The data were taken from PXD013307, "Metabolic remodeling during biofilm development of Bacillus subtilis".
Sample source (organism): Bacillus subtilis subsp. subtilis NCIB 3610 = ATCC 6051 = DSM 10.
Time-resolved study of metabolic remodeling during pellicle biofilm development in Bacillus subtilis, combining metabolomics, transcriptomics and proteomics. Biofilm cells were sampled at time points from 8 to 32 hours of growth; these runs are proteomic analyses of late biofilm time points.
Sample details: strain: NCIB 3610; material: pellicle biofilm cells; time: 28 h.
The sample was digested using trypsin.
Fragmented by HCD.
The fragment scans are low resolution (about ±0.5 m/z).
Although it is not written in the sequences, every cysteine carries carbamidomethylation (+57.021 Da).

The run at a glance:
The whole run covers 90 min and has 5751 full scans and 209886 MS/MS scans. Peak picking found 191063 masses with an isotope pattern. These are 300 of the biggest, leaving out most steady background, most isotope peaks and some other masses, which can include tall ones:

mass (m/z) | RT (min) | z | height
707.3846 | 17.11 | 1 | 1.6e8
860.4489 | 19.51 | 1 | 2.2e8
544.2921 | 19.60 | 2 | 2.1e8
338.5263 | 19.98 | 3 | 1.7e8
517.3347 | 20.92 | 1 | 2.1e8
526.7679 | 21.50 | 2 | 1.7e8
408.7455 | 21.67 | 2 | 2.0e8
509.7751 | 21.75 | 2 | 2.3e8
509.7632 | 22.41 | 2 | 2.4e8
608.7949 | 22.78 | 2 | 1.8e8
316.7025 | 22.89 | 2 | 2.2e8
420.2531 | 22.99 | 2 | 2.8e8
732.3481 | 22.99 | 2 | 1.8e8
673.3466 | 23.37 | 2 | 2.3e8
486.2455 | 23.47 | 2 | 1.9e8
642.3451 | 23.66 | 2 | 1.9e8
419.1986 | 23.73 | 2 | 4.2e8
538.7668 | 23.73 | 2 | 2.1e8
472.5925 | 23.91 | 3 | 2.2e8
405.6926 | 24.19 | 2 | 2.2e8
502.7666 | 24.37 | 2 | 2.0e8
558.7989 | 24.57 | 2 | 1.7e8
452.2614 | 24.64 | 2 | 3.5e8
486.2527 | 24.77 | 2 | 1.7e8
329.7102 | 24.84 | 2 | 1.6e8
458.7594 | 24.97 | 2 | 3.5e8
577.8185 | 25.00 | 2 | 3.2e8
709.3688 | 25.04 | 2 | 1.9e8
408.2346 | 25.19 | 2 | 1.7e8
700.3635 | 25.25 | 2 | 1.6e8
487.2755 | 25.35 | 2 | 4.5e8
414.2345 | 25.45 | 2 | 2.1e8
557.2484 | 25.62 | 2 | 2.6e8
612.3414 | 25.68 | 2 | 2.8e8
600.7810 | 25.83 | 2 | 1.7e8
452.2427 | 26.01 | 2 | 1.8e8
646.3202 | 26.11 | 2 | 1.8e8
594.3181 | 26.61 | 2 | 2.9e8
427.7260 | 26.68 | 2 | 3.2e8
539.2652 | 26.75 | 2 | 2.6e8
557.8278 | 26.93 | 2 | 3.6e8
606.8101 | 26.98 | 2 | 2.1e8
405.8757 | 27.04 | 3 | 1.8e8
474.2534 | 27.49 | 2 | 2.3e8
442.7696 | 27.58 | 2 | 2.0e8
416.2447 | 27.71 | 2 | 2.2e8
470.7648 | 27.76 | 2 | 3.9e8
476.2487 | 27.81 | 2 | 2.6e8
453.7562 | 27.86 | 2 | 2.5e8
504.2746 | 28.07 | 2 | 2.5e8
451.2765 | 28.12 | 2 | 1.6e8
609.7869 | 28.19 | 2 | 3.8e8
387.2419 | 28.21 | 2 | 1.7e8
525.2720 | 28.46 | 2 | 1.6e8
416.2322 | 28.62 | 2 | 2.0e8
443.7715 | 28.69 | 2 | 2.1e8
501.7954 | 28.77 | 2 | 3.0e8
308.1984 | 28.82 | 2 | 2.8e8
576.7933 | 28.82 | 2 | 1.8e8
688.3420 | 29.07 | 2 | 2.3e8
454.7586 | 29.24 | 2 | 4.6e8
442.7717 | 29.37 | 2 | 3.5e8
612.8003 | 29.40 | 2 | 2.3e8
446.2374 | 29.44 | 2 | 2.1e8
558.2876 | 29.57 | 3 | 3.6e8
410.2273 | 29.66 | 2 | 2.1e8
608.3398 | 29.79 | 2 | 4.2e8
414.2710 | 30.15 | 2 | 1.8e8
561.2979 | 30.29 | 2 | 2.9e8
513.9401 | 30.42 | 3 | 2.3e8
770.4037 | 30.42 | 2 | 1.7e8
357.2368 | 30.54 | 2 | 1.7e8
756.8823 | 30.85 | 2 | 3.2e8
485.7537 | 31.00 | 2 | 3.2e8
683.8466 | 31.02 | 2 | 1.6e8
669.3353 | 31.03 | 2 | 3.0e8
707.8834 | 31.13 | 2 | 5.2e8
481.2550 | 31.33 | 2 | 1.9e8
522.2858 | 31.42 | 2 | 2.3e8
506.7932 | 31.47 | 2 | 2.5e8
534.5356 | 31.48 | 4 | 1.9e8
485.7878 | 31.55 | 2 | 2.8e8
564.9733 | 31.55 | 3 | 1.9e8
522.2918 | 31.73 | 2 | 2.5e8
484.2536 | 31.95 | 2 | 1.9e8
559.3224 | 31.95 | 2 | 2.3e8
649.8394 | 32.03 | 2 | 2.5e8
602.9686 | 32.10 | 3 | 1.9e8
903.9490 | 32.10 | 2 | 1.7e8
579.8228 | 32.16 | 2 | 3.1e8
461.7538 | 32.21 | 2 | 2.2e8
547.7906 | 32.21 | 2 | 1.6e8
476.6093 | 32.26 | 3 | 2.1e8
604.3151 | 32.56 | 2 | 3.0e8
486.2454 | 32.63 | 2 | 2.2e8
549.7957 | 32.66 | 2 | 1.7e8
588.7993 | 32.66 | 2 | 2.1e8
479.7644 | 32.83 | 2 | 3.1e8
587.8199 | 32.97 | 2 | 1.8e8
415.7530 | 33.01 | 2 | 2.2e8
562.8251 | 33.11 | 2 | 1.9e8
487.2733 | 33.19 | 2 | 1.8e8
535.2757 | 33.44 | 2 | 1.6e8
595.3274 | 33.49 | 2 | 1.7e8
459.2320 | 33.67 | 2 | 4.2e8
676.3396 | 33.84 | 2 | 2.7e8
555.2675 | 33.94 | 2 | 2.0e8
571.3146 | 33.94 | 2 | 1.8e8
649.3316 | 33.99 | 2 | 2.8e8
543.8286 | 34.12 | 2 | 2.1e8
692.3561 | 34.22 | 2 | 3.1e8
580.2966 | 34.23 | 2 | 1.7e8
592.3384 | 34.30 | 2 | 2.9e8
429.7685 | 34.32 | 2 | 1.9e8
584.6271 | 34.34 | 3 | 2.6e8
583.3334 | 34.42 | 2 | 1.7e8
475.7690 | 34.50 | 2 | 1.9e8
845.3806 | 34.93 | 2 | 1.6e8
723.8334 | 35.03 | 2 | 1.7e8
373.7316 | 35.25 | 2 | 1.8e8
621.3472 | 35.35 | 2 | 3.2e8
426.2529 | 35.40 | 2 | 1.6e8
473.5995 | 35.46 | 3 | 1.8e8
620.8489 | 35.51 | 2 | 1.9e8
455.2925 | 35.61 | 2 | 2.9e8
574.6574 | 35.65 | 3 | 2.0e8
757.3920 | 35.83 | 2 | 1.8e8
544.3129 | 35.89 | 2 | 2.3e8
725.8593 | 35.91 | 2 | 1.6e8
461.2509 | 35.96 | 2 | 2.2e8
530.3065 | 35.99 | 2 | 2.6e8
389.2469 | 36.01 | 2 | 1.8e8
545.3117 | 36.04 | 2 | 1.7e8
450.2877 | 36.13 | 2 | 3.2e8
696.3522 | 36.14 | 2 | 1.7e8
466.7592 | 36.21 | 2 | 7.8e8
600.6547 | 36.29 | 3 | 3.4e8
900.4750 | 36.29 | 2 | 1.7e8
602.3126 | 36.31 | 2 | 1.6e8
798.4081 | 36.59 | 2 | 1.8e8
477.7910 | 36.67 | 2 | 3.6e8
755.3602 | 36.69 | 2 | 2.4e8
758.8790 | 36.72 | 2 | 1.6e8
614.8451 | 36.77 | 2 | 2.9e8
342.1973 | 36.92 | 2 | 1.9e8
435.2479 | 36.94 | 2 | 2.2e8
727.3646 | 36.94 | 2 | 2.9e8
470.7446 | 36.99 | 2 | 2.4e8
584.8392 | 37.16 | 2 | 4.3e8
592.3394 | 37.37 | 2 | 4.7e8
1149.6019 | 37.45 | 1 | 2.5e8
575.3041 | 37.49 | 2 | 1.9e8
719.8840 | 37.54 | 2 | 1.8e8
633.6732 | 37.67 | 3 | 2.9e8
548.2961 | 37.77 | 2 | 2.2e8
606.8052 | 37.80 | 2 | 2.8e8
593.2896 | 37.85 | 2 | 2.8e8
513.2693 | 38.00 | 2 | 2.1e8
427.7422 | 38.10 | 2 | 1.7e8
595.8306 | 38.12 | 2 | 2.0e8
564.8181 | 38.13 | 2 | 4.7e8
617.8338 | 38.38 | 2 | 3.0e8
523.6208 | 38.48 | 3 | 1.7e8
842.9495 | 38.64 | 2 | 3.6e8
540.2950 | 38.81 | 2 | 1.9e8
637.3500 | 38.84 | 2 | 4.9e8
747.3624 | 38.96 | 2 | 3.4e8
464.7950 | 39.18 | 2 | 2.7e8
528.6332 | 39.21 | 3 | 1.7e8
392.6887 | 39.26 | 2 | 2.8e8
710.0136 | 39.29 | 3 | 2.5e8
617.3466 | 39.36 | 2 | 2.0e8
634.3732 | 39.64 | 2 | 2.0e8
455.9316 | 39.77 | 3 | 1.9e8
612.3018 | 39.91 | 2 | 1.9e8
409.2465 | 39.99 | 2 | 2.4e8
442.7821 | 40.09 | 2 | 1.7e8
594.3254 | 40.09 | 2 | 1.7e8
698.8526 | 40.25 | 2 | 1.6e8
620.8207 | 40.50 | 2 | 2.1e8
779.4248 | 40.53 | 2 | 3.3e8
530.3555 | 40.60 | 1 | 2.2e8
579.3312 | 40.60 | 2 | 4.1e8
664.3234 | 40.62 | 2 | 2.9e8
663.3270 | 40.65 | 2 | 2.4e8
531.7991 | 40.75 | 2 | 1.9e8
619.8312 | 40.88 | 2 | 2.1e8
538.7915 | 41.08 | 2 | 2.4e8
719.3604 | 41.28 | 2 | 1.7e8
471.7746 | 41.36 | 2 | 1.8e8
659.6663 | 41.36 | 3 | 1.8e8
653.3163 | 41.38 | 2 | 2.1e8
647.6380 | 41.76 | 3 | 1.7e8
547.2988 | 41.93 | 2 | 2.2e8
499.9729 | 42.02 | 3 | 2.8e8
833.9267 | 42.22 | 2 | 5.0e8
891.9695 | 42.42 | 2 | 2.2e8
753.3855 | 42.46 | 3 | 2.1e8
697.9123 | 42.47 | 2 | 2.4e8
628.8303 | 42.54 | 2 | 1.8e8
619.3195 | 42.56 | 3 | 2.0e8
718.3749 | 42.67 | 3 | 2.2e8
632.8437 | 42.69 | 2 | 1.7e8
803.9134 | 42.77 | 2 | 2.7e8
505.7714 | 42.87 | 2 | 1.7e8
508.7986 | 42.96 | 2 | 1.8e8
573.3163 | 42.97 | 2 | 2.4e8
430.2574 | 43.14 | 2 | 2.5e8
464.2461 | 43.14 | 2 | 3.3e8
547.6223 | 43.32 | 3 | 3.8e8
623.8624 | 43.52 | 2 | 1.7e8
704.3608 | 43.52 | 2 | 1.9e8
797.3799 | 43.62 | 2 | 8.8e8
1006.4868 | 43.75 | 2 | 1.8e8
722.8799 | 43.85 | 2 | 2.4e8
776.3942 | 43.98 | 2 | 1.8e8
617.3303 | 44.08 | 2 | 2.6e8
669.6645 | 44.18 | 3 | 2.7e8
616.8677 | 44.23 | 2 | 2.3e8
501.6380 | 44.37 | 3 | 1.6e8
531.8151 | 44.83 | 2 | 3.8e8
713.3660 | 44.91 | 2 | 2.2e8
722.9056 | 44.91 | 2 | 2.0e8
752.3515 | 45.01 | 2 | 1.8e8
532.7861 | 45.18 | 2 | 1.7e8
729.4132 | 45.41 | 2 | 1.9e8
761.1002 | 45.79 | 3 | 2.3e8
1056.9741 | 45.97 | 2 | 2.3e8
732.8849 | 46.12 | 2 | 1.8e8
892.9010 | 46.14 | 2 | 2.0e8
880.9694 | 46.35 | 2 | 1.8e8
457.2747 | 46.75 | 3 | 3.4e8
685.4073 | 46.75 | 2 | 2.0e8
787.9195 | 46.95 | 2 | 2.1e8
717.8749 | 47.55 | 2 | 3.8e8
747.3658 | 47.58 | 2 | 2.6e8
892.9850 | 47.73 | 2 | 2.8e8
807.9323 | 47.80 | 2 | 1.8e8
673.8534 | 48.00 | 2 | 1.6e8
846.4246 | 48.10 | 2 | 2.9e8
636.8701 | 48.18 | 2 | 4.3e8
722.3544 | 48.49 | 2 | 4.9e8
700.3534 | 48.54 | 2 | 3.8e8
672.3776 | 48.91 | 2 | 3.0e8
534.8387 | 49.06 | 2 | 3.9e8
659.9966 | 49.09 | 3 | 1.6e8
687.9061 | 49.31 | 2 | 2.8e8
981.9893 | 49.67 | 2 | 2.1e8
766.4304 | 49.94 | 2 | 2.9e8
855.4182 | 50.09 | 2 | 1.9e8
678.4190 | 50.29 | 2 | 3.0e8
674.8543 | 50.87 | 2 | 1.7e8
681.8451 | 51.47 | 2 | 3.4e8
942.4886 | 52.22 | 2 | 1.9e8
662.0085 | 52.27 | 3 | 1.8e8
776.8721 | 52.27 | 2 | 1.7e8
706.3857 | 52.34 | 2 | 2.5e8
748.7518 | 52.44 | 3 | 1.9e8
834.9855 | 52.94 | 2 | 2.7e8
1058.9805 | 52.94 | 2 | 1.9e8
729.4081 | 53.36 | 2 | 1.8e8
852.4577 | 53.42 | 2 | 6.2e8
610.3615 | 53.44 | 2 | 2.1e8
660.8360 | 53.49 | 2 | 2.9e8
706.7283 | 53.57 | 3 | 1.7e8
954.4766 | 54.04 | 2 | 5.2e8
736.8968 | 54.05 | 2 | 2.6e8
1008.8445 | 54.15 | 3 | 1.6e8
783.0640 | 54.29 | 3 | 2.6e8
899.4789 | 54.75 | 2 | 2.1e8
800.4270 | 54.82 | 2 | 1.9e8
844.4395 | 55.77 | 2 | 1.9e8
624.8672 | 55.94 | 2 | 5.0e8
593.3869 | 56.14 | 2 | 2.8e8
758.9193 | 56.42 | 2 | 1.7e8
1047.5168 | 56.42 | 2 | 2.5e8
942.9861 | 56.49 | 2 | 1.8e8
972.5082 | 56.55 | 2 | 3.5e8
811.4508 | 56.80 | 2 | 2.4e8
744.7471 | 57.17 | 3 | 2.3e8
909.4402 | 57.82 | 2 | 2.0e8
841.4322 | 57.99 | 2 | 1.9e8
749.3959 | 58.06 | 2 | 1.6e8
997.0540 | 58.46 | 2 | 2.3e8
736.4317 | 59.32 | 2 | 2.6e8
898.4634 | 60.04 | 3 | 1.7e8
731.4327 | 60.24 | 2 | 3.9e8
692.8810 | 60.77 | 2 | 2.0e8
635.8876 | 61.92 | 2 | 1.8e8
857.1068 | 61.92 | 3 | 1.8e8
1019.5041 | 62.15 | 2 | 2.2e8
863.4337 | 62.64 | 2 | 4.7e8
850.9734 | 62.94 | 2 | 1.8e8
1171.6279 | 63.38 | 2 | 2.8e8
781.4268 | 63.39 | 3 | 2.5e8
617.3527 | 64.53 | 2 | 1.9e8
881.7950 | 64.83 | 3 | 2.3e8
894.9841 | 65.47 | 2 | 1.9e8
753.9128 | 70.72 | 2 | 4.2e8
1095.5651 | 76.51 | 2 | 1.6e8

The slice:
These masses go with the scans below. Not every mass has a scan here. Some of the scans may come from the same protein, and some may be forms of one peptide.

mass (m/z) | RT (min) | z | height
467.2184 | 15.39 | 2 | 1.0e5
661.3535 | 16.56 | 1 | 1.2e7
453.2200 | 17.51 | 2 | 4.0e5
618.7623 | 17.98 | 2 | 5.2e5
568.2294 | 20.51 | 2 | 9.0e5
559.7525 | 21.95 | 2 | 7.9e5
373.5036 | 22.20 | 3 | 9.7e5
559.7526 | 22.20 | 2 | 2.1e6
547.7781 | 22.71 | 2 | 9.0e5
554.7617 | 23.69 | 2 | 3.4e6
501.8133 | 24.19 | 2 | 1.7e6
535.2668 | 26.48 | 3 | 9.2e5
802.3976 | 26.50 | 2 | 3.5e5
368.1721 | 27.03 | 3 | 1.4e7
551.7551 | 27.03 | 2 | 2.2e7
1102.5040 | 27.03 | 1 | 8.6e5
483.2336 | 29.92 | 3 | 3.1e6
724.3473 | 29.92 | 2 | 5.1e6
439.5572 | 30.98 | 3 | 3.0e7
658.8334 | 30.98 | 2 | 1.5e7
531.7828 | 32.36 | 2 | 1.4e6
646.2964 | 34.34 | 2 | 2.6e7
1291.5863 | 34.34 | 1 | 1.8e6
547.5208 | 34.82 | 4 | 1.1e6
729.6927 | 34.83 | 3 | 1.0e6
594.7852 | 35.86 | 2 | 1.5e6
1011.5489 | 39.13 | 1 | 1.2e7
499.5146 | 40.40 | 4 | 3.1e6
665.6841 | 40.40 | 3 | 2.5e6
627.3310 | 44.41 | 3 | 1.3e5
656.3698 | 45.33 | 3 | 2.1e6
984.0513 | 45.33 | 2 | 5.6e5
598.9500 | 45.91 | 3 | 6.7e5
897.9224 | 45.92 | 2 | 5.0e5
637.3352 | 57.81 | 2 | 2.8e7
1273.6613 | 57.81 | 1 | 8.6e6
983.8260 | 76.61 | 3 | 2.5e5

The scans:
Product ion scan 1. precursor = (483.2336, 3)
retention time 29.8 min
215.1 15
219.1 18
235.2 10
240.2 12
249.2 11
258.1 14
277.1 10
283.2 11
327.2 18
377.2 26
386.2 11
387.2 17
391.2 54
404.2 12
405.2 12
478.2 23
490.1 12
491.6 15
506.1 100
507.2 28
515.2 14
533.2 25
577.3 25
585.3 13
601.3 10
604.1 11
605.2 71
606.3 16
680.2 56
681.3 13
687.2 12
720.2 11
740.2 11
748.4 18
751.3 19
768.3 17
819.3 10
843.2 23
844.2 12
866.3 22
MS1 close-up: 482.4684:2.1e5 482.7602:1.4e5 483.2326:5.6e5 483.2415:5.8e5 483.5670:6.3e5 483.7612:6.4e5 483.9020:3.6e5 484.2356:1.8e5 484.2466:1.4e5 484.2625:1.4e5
Interpreted peaks:
b4	506.1
b5	605.2
y5	680.2
b4 13C	507.2
b3	377.2
y4	533.2
y6	843.2
a4	478.2
b6	768.3
b5 13C	606.3
y4-H2O	515.2
y5 13C	681.3
y3	404.2
y6 13C	844.2
Peptide: RGYEVYFEQEK [0.99]
Source protein: S-alkylcysteine N-acetyltransferase (snaA, O34350)

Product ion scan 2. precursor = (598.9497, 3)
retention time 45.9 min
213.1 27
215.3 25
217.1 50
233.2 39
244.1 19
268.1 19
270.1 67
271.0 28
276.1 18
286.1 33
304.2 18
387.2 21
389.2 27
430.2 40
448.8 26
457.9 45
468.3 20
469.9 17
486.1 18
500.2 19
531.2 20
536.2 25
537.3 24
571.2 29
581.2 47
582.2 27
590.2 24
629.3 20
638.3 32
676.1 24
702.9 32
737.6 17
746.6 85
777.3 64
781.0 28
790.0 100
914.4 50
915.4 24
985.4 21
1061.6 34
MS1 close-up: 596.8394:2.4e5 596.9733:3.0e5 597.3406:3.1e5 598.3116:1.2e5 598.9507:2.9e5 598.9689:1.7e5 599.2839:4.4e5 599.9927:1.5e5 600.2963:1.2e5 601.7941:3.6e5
Interpreted peaks:
y14^2	790.0
y13^2	746.6
y2-H2O	270.1
y7	777.3
b2	217.1
y8	914.4
y8^2	457.9
y4	430.2
y9	1061.6
y12^2	702.9
y11^2	638.3
y14-H2O^2	781.0
y7^2	389.2
y8-H2O^2	448.8
y8 13C	915.4
y6	676.1
y11-H2O^2	629.3
y9^2	531.2
a3	276.1
Peptide: DTSSETLFHTMDAAIR [0.99]
Source protein: Transcriptional regulatory protein YdfI (ydfI, P96686)

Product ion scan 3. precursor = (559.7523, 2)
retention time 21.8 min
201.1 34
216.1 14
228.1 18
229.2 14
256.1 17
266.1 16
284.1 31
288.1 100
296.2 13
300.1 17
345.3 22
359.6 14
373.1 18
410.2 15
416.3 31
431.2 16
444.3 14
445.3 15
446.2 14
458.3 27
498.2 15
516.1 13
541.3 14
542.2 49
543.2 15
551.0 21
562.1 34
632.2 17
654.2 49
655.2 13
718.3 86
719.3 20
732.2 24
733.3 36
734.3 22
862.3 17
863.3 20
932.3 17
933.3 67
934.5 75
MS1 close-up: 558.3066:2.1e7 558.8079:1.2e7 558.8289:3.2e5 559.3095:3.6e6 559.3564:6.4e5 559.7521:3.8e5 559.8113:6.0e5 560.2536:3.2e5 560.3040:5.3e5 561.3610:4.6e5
Interpreted peaks:
b3	288.1
y6	718.3
y4	562.1
y2	284.1
y7^2	416.3
p-H2O^2	551.0
y6 13C	719.3
a4	373.1
y3	431.2
y2-H2O	266.1
y6^2	359.6
Peptide: DGDIGVMM(ox)HK [0.85]; else DGDIGVM(ox)MHK [0.15]
Source protein: S-alkylcysteine N-acetyltransferase (snaA, O34350)

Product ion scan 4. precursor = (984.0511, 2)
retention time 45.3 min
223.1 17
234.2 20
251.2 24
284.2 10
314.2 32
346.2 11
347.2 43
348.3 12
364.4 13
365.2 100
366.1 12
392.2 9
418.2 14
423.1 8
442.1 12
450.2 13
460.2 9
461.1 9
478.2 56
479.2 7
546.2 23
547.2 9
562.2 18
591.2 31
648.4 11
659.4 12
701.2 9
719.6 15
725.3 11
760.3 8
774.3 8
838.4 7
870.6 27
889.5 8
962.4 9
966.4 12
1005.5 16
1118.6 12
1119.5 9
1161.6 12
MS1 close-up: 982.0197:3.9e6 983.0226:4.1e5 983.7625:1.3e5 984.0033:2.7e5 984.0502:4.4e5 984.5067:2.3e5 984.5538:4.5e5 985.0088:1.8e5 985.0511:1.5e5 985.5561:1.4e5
Interpreted peaks:
b3	365.2
b4	478.2
y3	347.2
b5	591.2
y19^2	870.6
y6	546.2
y2	234.2
y11	1005.5
y4	418.2
a4	450.2
y13	1161.6
y7	659.4
b3 13C	366.1
b6	648.4
b4-H2O	460.2
y6 13C	547.2
y8	760.3
b4 13C	479.2
Peptide: NIHILGASGVGTSTLGAALSK [0.99]
Source protein: Uncharacterized protein YqaC (yqaC, P45900)

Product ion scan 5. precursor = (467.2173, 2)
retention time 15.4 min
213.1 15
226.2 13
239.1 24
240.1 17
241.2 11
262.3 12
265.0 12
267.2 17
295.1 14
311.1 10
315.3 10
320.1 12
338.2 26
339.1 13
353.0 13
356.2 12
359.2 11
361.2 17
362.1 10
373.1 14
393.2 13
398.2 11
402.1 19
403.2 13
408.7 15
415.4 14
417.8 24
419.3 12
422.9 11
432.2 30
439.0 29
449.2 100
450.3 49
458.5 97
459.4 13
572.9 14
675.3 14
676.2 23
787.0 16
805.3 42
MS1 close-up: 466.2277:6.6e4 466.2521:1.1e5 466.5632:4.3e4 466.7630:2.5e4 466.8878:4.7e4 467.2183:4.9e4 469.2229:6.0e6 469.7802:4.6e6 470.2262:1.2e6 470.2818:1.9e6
Interpreted peaks:
p-H2O^2	458.5
y7	805.3
y4	432.2
y3	361.2
b3	373.1
Peptide: QDEEAVSR [0.98]
Source protein: Putative oxidoreductase YtkK (ytkK, O34308)

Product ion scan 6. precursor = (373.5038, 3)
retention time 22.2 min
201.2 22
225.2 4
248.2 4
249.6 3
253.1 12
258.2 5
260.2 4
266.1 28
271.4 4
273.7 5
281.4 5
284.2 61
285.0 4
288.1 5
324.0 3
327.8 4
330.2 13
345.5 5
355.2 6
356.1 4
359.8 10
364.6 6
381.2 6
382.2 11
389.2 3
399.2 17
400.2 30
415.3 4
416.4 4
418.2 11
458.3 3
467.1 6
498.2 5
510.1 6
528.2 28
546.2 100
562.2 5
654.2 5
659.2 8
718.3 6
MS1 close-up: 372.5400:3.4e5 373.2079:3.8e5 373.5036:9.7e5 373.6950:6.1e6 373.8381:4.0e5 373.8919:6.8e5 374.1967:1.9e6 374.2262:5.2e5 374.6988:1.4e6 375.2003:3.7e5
Same neutral mass as scan 3, in a different charge state and at about the same time. A modification may sit on another residue here, which would move the fragments between the two sites. The peaks in common include that scan's b3, y2, y4, y6, y6^2 and y7^2.
Interpreted peaks:
y2	284.2
y2-H2O	266.1
b4^2	201.2
b8^2	418.2
y6^2	359.8
y6	718.3
b3	288.1
y4	562.2
y7^2	416.4
y3	415.3
b5	458.3
Peptide: DGDIGVM(ox)MHK [0.80]; else DGDIGVMM(ox)HK [0.20]
Source protein: S-alkylcysteine N-acetyltransferase (snaA, O34350)

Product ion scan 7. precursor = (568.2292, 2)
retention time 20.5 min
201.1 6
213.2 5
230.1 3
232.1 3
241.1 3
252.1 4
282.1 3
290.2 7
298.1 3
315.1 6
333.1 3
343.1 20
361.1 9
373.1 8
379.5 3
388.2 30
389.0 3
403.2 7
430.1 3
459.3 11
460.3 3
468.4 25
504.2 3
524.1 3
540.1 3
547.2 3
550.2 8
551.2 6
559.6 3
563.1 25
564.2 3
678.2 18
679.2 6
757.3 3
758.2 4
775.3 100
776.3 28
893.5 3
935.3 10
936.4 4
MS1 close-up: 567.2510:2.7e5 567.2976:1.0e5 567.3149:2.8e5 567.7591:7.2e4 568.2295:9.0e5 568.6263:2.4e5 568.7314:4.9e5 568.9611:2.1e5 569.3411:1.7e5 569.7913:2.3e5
Interpreted peaks:
y6	775.3
y6^2	388.2
y6 13C	776.3
y4	563.1
y7^2	468.4
b3-H2O	343.1
y5	678.2
y7-H2O^2	459.3
y7	935.3
b3	361.1
y3	403.2
y2	290.2
b2	201.1
y5 13C	679.2
y7 13C	936.4
y6-NH3	758.2
y4^2	282.1
y4 13C	564.2
a3	333.1
a4	430.1
y6-H2O	757.3
Peptide: EACPDCLDR [0.99]
Source protein: Putative oxidoreductase YtkK (ytkK, O34308)

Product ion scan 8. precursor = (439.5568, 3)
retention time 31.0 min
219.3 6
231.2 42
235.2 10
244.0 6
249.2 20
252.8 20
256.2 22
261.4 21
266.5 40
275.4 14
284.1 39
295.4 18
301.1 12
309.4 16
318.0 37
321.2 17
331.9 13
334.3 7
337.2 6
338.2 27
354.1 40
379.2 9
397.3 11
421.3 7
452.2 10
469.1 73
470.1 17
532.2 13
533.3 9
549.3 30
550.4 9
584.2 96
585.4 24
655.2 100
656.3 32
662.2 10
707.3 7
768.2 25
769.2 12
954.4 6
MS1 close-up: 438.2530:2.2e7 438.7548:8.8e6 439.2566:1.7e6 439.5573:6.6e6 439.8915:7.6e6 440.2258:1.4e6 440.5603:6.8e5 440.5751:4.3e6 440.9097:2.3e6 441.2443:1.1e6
Interpreted peaks:
y5	655.2
y4	584.2
y3	469.1
y5 13C	656.3
b4	549.3
y2	338.2
y6	768.2
y4 13C	585.4
b2-NH3	249.2
y3 13C	470.1
y2-NH3 or b8-H2O^3	321.2
b4^2	275.4
b5^2	331.9
b4-NH3	532.2
y6 13C	769.2
y3-NH3	452.2
b5	662.2
y3^2	235.2
b4 13C	550.4
y7	954.4
Peptide: KHPWLADMYR [0.99]
Source protein: S-alkylcysteine N-acetyltransferase (snaA, O34350)

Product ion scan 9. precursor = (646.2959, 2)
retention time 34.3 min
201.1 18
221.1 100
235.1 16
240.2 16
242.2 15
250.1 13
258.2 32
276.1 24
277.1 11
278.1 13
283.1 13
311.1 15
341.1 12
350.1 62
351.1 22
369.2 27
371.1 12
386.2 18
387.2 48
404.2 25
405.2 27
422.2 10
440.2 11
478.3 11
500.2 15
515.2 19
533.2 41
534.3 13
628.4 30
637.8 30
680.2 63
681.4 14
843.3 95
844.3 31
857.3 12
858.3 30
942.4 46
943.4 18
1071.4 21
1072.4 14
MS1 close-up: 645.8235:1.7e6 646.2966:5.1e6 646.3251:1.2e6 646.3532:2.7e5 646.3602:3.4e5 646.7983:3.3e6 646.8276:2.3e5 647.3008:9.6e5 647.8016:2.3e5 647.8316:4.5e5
Compared with scan 1, this peptide measures about 156.10 Da lighter. The peaks in common include that scan's y3, y4, y5 and y6. Shifted by that mass: that scan's b3 to 221.1 (b2 here), b4 to 350.1 (b3 here).
Interpreted peaks:
b2	221.1
y6	843.3
y5	680.2
b3	350.1
y7	942.4
y4	533.2
y6 13C	844.3
y3	404.2
y2	276.1
b3 13C	351.1
y8	1071.4
y4-H2O	515.2
y3-H2O	386.2
y7 13C	943.4
y8 13C	1072.4
y5 13C	681.4
y4 13C	534.3
y5^2	341.1
y6^2	422.2
Peptide: GYEVYFEQEK [0.99]
Source protein: S-alkylcysteine N-acetyltransferase (snaA, O34350)

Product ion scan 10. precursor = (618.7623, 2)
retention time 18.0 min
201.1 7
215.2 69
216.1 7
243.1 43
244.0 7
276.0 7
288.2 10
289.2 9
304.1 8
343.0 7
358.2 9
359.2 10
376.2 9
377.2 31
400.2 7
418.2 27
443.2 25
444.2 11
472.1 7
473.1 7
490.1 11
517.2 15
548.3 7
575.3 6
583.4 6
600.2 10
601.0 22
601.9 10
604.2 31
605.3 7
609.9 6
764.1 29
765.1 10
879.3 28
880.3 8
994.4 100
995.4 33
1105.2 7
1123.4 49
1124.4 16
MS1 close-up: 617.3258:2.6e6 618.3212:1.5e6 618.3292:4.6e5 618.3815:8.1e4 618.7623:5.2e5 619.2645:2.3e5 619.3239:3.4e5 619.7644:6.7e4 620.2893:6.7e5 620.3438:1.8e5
Interpreted peaks:
y8	994.4
a2	215.2
y9	1123.4
b2	243.1
y8 13C	995.4
y5	604.2
y6	764.1
y7	879.3
y3	418.2
y9 13C	1124.4
y4	517.2
y6 13C	765.1
b3	358.2
y7 13C	880.3
y2	304.1
y5 13C	605.3
b4	473.1
y9-H2O	1105.2
y3-H2O	400.2
p-H2O^2	609.9
Peptide: IEDDCSVNER [0.99]
Source protein: Uncharacterized protein YqaC (yqaC, P45900)

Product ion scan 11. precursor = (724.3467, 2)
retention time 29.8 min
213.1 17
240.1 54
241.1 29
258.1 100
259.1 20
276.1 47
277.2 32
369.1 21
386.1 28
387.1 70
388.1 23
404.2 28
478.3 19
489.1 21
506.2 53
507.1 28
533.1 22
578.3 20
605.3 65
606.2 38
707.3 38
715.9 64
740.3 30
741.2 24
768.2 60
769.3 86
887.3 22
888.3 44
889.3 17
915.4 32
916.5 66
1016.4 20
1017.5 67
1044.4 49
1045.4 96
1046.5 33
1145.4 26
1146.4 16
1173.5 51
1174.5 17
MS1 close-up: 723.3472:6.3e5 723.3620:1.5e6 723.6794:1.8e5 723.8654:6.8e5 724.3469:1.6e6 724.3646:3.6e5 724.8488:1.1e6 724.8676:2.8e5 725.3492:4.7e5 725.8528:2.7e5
Same neutral mass as scan 1, at another charge and at about the same time. Recurring here: that scan's b4, b5, b6, y3 and y4.
Interpreted peaks:
b5	605.3
b6	768.2
b4	506.2
b8	1044.4
y2	276.1
b7	915.4
y3-H2O	386.1
y3	404.2
y4	533.1
b4-NH3	489.1
a4	478.3
Peptide: RGYEVYFEQEK [0.99]
Source protein: S-alkylcysteine N-acetyltransferase (snaA, O34350)

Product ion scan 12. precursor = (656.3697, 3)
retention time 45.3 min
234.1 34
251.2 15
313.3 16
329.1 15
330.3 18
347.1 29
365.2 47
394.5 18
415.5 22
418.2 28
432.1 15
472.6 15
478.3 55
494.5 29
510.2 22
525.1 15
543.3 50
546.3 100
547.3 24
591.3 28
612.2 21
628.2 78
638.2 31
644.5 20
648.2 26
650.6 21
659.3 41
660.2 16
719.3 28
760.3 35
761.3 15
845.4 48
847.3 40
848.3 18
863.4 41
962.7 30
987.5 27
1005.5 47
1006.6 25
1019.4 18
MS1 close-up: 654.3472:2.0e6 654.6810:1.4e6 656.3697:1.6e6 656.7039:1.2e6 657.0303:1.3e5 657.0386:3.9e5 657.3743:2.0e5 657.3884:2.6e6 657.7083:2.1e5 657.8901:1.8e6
The same neutral mass as scan 4, at another charge and at about the same time. Recurring here: scan 4's b6, y2, y3, y4, y6, y7, y8 and y11.
Interpreted peaks:
y6	546.3
b4	478.3
b9-H2O	845.4
b3	365.2
y11	1005.5
y7	659.3
b9	863.4
y9	847.3
y8	760.3
y2	234.1
b10	962.7
y3	347.1
b5	591.3
b7	719.3
y4	418.2
y11-H2O	987.5
b6	648.2
y11 13C	1006.6
y6 13C	547.3
b11^2	510.2
p-H2O^3	650.6
b11	1019.4
y9 13C	848.3
y7^2 or y3-NH3	330.3
b9^2	432.1
y3-H2O	329.1
y8 13C	761.3
Peptide: NIHILGASGVGTSTLGAALSK [0.99]
Source protein: Uncharacterized protein YqaC (yqaC, P45900)

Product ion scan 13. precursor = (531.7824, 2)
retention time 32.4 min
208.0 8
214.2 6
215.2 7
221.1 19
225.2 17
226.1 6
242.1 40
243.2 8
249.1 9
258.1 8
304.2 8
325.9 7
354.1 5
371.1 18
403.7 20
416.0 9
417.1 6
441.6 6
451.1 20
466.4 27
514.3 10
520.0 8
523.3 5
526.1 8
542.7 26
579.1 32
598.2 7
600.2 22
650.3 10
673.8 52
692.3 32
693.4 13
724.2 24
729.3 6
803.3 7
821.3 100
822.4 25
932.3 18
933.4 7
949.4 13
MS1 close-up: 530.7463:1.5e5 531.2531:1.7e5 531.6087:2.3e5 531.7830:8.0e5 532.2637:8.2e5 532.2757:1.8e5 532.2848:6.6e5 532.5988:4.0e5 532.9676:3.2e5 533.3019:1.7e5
Interpreted peaks:
y6	821.3
b2	242.1
y5	692.3
y4	579.1
y6 13C	822.4
y3	451.1
b3	371.1
y7-NH3	932.3
b2-NH3	225.2
y7	949.4
y5 13C	693.4
y2	304.2
y7-NH3 13C	933.4
y6-H2O	803.3
a2	214.2
b3-NH3	354.1
Peptide: LQEIQFER [0.99]
Source protein: Transcriptional regulatory protein YdfI (ydfI, P96686)

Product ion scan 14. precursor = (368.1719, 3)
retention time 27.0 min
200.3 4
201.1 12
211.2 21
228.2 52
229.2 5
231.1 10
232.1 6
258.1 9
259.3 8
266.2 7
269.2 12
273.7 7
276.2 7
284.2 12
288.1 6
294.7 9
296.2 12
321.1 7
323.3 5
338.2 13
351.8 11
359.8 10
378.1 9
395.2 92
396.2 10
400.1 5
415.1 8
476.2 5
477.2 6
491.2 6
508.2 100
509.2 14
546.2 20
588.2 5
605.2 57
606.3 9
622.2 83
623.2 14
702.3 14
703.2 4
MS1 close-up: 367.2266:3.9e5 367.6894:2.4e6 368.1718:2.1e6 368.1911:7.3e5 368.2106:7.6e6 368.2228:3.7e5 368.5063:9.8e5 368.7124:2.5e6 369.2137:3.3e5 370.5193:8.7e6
Relative to scan 3, this peptide measures about 16.00 Da lighter. Recurring here: that scan's b3 and y2. Shifted by that mass, divided by the ion's charge: that scan's y3 to 415.1, y4 to 546.2, y6 to 702.3, y6^2 to 351.8.
Interpreted peaks:
y4	546.2
y6	702.3
y2	284.2
y6^2	351.8
y3	415.1
y2-H2O	266.2
y4^2	273.7
b3	288.1
y5^2	323.3
y6 13C	703.2
Peptide: DGDIGVMMHK [0.90]
Source protein: S-alkylcysteine N-acetyltransferase (snaA, O34350)

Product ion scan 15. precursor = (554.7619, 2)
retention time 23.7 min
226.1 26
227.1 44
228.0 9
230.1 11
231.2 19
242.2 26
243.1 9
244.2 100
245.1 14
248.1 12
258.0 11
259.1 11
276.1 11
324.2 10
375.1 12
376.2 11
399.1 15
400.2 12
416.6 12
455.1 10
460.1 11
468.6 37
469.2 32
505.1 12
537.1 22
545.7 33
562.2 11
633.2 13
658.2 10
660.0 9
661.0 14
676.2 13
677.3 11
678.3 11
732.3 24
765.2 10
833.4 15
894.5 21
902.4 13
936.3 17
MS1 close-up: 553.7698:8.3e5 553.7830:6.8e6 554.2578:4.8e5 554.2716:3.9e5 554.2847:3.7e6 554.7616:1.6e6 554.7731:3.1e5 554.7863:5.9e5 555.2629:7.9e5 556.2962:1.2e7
Interpreted peaks: none
Peptide: not identified

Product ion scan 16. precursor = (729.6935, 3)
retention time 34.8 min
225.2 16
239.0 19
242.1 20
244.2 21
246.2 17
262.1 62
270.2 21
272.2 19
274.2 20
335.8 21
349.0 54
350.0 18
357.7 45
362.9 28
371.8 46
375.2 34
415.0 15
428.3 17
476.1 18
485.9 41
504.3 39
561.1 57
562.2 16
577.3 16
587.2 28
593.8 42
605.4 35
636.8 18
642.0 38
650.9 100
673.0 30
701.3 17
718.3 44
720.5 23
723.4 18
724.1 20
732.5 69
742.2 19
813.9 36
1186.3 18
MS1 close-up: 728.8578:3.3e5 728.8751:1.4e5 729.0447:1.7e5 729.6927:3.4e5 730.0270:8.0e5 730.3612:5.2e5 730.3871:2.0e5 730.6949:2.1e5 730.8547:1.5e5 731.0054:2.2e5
Interpreted peaks:
b11^2	650.9
b12^2	732.5
y2	262.1
y4	561.1
b6^2	371.8
b10^2	593.8
b8^2	485.9
b4	504.3
b11-H2O^2	642.0
b13^2	813.9
b5	605.4
y3	375.2
y5^2 or b6-H2O^2	362.9
b2	270.2
a2	242.1
y11^2 or b12-H2O^2	723.4
b7^2	428.3
y4 13C	562.2
Peptide: RLPHTHLDTDNYYWLDK [0.99]
Source protein: Uncharacterized protein YqaC (yqaC, P45900)

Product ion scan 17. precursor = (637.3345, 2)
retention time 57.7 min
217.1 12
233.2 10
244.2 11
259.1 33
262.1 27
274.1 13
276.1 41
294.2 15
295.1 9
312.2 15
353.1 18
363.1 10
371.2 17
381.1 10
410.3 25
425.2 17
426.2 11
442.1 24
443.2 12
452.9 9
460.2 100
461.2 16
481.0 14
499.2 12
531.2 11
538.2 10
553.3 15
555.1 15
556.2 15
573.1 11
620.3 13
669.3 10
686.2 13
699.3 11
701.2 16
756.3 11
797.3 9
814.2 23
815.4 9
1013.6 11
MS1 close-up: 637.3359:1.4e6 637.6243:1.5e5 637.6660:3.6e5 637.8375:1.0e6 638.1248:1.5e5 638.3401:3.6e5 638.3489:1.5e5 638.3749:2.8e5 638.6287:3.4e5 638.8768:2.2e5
Interpreted peaks:
y4 or b4	460.2
y2	276.1
b2	262.1
b4-H2O or y4-H2O	442.1
y8 or b8	814.2
y7	701.2
b5-H2O	555.1
b6	686.2
b5	573.1
y5	531.2
b6-NH3	669.3
y3	363.1
b8-NH3	797.3
Peptide: FNPTLLGAPSWA [0.99]
Source protein: S-alkylcysteine N-acetyltransferase (snaA, O34350)

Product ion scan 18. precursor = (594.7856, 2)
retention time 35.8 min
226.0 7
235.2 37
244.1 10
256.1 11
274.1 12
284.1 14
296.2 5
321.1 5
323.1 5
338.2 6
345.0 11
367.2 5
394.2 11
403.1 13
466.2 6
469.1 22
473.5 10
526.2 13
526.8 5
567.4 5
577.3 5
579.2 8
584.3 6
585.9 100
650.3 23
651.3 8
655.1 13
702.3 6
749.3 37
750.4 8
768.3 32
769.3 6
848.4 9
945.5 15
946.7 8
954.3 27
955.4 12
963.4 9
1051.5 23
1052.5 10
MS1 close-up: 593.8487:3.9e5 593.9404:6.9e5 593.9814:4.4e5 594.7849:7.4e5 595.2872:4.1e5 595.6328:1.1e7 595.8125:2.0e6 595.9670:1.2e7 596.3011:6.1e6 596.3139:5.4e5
Relative to scan 8, the neutral mass is about 128.09 Da lighter. The peaks in common include scan 8's y2, y3, y4, y5, y6 and y7.
Interpreted peaks:
p-H2O^2	585.9
b2	235.2
y6	768.3
y7	954.3
y8	1051.5
y3	469.1
y8^2	526.2
b3-H2O	403.1
y5	655.1
y7 13C	955.4
y8 13C	1052.5
b6-H2O	702.3
y2	338.2
y4	584.3
y6 13C	769.3
y2-NH3	321.1
a5	577.3
Peptide: HPWLADMYR [0.99]
Source protein: S-alkylcysteine N-acetyltransferase (snaA, O34350)

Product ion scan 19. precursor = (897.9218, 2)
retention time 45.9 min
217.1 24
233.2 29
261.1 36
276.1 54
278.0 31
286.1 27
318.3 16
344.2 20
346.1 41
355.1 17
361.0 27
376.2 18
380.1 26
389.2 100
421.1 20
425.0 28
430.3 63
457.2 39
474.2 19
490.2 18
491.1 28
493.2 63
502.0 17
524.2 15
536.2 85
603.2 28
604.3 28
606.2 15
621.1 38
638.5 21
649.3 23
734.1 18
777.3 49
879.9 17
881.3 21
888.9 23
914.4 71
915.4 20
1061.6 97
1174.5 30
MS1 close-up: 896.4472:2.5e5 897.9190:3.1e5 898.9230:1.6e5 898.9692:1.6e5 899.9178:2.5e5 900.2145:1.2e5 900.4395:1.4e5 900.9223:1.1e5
The same neutral mass as scan 2, at another charge and at about the same time. The peaks in common include scan 2's b2, y4, y7, y8, y9 and y11^2.
Interpreted peaks:
y9	1061.6
y8	914.4
y4	430.3
a3	276.1
y7	777.3
b6	621.1
y10	1174.5
b6-H2O	603.2
b3-H2O	286.1
b2	217.1
p-H2O^2	888.9
b8	881.3
y11^2	638.5
y8 13C	915.4
b5-H2O	502.0
Peptide: DTSSETLFHTMDAAIR [0.90]
Source protein: Transcriptional regulatory protein YdfI (ydfI, P96686)

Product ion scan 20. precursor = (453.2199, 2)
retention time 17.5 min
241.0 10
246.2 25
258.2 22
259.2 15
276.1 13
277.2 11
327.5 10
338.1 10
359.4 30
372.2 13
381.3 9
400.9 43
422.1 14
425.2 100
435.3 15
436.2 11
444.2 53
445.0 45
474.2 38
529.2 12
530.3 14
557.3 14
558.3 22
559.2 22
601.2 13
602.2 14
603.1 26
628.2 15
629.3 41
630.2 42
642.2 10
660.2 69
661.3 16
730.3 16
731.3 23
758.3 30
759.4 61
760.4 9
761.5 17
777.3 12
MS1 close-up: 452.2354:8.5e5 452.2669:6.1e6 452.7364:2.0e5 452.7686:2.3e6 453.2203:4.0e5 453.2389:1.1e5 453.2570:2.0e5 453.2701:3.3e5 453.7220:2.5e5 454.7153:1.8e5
Interpreted peaks:
y6 or b7	660.2
p-H2O^2	444.2
y4	474.2
y3	359.4
y5	603.1
y2 or b3	246.2
b8	731.3
y7	761.5
b6-H2O	529.2
y7^2	381.3
Peptide: SGTGEDIAR [0.99]
Source protein: Putative oxidoreductase YtkK (ytkK, O34308)

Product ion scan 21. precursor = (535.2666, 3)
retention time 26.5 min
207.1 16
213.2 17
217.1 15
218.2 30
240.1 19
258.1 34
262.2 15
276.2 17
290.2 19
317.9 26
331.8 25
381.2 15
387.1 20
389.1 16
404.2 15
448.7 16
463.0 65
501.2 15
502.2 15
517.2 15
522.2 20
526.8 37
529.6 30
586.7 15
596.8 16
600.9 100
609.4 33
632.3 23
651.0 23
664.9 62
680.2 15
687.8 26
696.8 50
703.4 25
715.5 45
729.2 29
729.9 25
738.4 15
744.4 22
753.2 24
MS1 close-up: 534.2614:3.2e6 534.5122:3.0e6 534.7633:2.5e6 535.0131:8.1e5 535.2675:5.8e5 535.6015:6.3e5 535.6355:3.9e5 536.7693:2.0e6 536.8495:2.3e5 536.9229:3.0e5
Relative to scan 9, this peptide measures about 312.20 Da heavier. Shared peaks include scan 9's y2, y3 and y5.
Interpreted peaks:
b9^2	600.9
b7^2	463.0
b10^2	664.9
p-H2O^3	529.6
b11^2	729.2
b5^2	331.8
y2	276.2
y5	680.2
y3	404.2
b6^2	381.2
Peptide: RRGYEVYFEQEK [0.85]
Source protein: S-alkylcysteine N-acetyltransferase (snaA, O34350)

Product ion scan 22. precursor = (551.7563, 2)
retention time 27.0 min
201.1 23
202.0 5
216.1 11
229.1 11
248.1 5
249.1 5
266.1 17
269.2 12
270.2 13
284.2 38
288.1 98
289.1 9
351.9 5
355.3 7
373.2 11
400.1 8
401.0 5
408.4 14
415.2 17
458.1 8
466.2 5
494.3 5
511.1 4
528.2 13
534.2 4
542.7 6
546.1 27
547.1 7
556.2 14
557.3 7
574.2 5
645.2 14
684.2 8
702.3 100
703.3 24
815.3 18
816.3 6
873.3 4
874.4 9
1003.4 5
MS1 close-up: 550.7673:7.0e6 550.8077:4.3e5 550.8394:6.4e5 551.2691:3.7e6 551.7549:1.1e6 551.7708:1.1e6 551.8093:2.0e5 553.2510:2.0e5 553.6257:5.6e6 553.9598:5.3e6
The same neutral mass as scan 14, in a different charge state and at about the same time. Shared peaks include scan 14's b3, y2, y3, y4, y6 and y6^2.
Interpreted peaks:
y6	702.3
b3	288.1
y2	284.2
y4	546.1
y6 13C	703.3
y7	815.3
y3	415.2
y2-H2O	266.1
y7^2	408.4
y5	645.2
y4-H2O	528.2
b3-H2O	270.2
a4	373.2
b5	458.1
y4 13C	547.1
p-H2O^2	542.7
y7 13C	816.3
y9^2	494.3
y6^2	351.9
Peptide: DGDIGVMMHK [0.99]
Source protein: S-alkylcysteine N-acetyltransferase (snaA, O34350)

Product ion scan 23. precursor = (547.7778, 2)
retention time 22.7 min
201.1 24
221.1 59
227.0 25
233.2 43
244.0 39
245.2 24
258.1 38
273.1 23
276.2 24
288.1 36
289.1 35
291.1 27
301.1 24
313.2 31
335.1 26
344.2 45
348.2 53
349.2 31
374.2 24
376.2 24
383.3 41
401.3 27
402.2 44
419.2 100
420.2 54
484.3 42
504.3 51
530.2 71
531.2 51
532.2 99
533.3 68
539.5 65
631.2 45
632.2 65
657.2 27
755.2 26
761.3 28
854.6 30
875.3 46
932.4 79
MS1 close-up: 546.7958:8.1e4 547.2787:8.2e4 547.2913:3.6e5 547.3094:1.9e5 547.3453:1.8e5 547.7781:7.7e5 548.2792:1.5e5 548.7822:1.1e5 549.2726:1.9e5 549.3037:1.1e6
Interpreted peaks:
y5	419.2
y6	532.2
b2	221.1
y4	348.2
y7	631.2
y5-H2O	401.3
y3	291.1
b3	335.1
y5-H2O^2	201.1
y3-H2O	273.1
Peptide: YGNEVLAGGSK [0.99]
Source protein: Uncharacterized protein YqaC (yqaC, P45900)

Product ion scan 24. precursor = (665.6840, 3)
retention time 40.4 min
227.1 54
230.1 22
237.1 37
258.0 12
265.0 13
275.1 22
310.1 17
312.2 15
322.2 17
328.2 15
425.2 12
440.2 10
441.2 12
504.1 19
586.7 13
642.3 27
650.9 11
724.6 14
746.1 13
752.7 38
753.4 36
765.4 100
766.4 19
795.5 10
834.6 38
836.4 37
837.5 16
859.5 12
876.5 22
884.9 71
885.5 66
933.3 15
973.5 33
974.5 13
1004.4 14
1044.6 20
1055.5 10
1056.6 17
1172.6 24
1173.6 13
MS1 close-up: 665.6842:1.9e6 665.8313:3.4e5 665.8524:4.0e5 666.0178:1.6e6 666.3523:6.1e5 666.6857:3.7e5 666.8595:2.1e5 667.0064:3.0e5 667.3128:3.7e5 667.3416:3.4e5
Interpreted peaks:
y6	765.4
y16^2	884.9
b2	227.1
y14^2	752.7
y15^2	834.6
y7	836.4
y8	973.5
y11	1172.6
y9	1044.6
y6 13C	766.4
b3-H2O	310.1
y7 13C	837.5
b3	328.2
y2	312.2
y13^2	724.6
y11 13C	1173.6
y11^2	586.7
y8 13C	974.5
y3	425.2
y12^2	650.9
Peptide: IITYGFQGAAHAPGWLHR [0.99]
Source protein: Putative oxidoreductase YtkK (ytkK, O34308)

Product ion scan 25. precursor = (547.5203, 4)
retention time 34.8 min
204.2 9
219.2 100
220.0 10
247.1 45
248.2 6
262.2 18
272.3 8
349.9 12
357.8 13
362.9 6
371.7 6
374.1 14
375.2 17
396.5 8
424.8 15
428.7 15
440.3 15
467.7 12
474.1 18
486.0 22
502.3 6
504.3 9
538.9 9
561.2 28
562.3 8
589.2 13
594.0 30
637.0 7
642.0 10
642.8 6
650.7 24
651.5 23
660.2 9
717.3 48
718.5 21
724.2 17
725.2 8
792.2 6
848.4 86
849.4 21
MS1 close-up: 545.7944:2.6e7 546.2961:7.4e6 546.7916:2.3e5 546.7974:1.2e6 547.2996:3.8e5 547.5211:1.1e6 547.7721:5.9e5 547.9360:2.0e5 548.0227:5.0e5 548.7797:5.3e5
The same neutral mass as scan 16, at another charge and at about the same time. Recurring here: scan 16's b4, b6^2, b8^2, b10^2, b11^2, y2, y3 and y4.
Interpreted peaks:
b10^2	594.0
y4	561.2
b11^2	650.7
b8^2	486.0
y2	262.2
y3	375.2
y5	724.2
b11-H2O^2	642.0
b4	504.3
b10^3	396.5
y5 13C	725.2
y4 13C	562.3
b6^2	371.7
y12^2	792.2
Peptide: RLPHTHLDTDNYYWLDK [0.99]
Source protein: Uncharacterized protein YqaC (yqaC, P45900)

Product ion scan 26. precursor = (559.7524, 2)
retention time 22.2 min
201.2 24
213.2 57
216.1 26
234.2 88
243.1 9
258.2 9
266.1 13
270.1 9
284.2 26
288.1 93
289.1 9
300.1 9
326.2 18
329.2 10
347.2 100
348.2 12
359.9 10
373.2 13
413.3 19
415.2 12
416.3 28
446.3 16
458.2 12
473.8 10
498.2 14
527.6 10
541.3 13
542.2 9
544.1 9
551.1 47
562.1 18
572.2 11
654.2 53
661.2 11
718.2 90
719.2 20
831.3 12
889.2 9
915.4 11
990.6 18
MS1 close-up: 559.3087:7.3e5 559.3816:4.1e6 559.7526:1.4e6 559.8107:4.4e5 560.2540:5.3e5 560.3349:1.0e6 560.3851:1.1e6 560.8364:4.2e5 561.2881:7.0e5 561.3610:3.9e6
The same precursor as scan 3 and at about the same time. A modification may sit on another residue here, which would move the fragments between the two sites. The peaks in common include that scan's b3, y2, y4, y6, y6^2 and y7^2.
Interpreted peaks:
b3	288.1
y6	718.2
p-H2O^2	551.1
y7^2	416.3
y2	284.2
y6 13C	719.2
y4	562.1
a4	373.2
y2-H2O	266.1
y7	831.3
y3	415.2
b5	458.2
y5	661.2
y6^2	359.9
y8^2	473.8
y4-H2O	544.1
b3-H2O	270.1
Peptide: DGDIGVM(ox)MHK [0.70]; else DGDIGVMM(ox)HK [0.30]
Source protein: S-alkylcysteine N-acetyltransferase (snaA, O34350)

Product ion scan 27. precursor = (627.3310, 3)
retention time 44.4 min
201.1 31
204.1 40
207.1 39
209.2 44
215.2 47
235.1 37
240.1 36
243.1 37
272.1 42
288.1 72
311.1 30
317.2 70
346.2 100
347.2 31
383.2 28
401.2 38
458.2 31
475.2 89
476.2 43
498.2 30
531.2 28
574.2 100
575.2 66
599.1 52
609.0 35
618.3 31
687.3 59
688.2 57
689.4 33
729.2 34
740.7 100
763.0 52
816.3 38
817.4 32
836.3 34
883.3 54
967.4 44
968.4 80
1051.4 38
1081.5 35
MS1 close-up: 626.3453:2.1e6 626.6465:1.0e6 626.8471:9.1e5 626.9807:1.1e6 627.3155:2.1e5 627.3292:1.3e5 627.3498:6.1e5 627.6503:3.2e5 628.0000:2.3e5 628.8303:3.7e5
Interpreted peaks:
y12^2 or b13^2	740.7
y11^3	475.2
b3	288.1
y15^2	883.3
y3 or b4	401.2
b5	458.2
y8^2	531.2
b4-H2O or y3-H2O	383.2
Peptide: DGDIGVMMHK(but)VLIPER [0.40]
Source protein: S-alkylcysteine N-acetyltransferase (snaA, O34350), if the peptide is right

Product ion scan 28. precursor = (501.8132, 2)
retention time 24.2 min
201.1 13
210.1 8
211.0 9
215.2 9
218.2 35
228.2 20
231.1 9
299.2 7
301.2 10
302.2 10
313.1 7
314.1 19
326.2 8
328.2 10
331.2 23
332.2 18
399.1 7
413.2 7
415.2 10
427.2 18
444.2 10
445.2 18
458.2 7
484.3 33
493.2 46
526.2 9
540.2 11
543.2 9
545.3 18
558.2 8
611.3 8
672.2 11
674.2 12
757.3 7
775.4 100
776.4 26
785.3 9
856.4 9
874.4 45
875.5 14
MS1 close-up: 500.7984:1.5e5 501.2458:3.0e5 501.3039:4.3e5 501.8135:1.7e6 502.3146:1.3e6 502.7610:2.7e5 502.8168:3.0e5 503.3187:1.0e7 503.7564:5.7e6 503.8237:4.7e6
Interpreted peaks:
y7	775.4
p-H2O^2	493.2
y8	874.4
y2	218.2
y7 13C	776.4
y3	331.2
b2	228.2
y3-NH3	314.1
y5	545.3
y4-NH3	427.2
y8 13C	875.5
y2-NH3	201.1
y6	674.2
b6	672.2
y4	444.2
a3	301.2
b2-NH3	211.0
b7	785.3
b8	856.4
b2-H2O	210.1
b4	458.2
y3-H2O	313.1
Peptide: KVTETLLAK [0.99]
Source protein: Putative oxidoreductase YtkK (ytkK, O34308)

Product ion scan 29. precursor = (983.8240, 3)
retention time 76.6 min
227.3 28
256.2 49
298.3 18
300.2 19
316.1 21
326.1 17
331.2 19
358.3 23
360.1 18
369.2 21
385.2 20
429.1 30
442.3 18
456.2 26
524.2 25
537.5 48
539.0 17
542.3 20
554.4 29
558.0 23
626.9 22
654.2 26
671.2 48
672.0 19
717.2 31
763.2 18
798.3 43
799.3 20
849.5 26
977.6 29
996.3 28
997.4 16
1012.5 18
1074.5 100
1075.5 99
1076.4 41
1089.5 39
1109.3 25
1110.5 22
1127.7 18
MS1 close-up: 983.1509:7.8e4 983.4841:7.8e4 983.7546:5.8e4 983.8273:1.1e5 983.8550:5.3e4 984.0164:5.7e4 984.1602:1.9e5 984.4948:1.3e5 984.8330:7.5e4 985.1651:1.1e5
Interpreted peaks:
y10	1074.5
b6	671.2
y7	717.2
b4	429.1
b9	996.3
b5-H2O	524.2
b10	1109.3
b5	542.3
b3	300.2
y3	331.2
b6 13C	672.0
b8^2 or y4-H2O	442.3
b9 13C	997.4
Peptide: LADELEPDIILMDLYMPEMSGLEAIK [0.90]
Source protein: Transcriptional regulatory protein YdfI (ydfI, P96686)

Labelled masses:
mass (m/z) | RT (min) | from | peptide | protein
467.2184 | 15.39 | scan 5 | QDEEAVSR | ytkK
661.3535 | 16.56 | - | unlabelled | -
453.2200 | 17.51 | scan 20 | SGTGEDIAR | ytkK
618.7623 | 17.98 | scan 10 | IEDDCSVNER | yqaC
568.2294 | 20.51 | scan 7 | EACPDCLDR | ytkK
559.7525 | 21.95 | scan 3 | DGDIGVMM(ox)HK (site uncertain) | snaA
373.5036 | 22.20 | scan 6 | DGDIGVM(ox)MHK (site uncertain) | snaA
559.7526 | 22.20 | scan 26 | DGDIGVM(ox)MHK (site uncertain) | snaA
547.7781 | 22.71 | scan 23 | YGNEVLAGGSK | yqaC
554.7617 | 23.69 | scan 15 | unlabelled | -
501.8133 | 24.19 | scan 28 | KVTETLLAK | ytkK
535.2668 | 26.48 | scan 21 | RRGYEVYFEQEK | snaA
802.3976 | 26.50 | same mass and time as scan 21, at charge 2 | RRGYEVYFEQEK | snaA
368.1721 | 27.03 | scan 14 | DGDIGVMMHK | snaA
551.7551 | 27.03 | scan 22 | DGDIGVMMHK | snaA
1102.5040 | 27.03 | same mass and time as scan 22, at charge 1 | DGDIGVMMHK | snaA
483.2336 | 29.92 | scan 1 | RGYEVYFEQEK | snaA
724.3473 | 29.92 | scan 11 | RGYEVYFEQEK | snaA
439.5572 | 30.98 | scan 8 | KHPWLADMYR | snaA
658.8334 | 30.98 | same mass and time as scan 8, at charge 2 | KHPWLADMYR | snaA
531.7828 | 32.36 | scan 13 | LQEIQFER | ydfI
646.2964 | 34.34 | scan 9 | GYEVYFEQEK | snaA
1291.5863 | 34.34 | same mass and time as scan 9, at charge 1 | GYEVYFEQEK | snaA
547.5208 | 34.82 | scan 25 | RLPHTHLDTDNYYWLDK | yqaC
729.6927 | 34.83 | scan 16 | RLPHTHLDTDNYYWLDK | yqaC
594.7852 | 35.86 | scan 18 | HPWLADMYR | snaA
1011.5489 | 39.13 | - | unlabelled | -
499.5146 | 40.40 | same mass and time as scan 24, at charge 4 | IITYGFQGAAHAPGWLHR | ytkK
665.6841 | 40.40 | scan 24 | IITYGFQGAAHAPGWLHR | ytkK
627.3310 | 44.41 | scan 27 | DGDIGVMMHK(but)VLIPER (only a guess) | snaA, if the peptide is right
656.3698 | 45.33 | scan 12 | NIHILGASGVGTSTLGAALSK | yqaC
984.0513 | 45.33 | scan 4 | NIHILGASGVGTSTLGAALSK | yqaC
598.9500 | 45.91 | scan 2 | DTSSETLFHTMDAAIR | ydfI
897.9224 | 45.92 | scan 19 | DTSSETLFHTMDAAIR | ydfI
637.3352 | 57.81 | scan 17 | FNPTLLGAPSWA | snaA
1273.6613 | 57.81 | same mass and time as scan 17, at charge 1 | FNPTLLGAPSWA | snaA
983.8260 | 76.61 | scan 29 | LADELEPDIILMDLYMPEMSGLEAIK | ydfI

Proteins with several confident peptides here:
- Scans 1, 3, 6, 8, 9, 11, 14, 17, 18, 21, 22 and 26: 7 peptides of S-alkylcysteine N-acetyltransferase (snaA, O34350). These scans cover residues 129-160 and 167-178 of its 178 residues. Scan 27 may belong here too.
- Scans 2, 13, 19 and 29: 3 peptides of Transcriptional regulatory protein YdfI (ydfI, P96686). These scans cover residues 42-67, 104-119 and 132-139 of its 213 residues.
- Scans 4, 10, 12, 16, 23 and 25: 4 peptides of Uncharacterized protein YqaC (yqaC, P45900). These scans cover residues 4-41, 107-117 and 158-167 of its 178 residues.
- Scans 5, 7, 20, 24 and 28: 5 peptides of Putative oxidoreductase YtkK (ytkK, O34308). These scans cover residues 16-24, 34-41, 44-52, 135-152 and 214-222 of its 255 residues.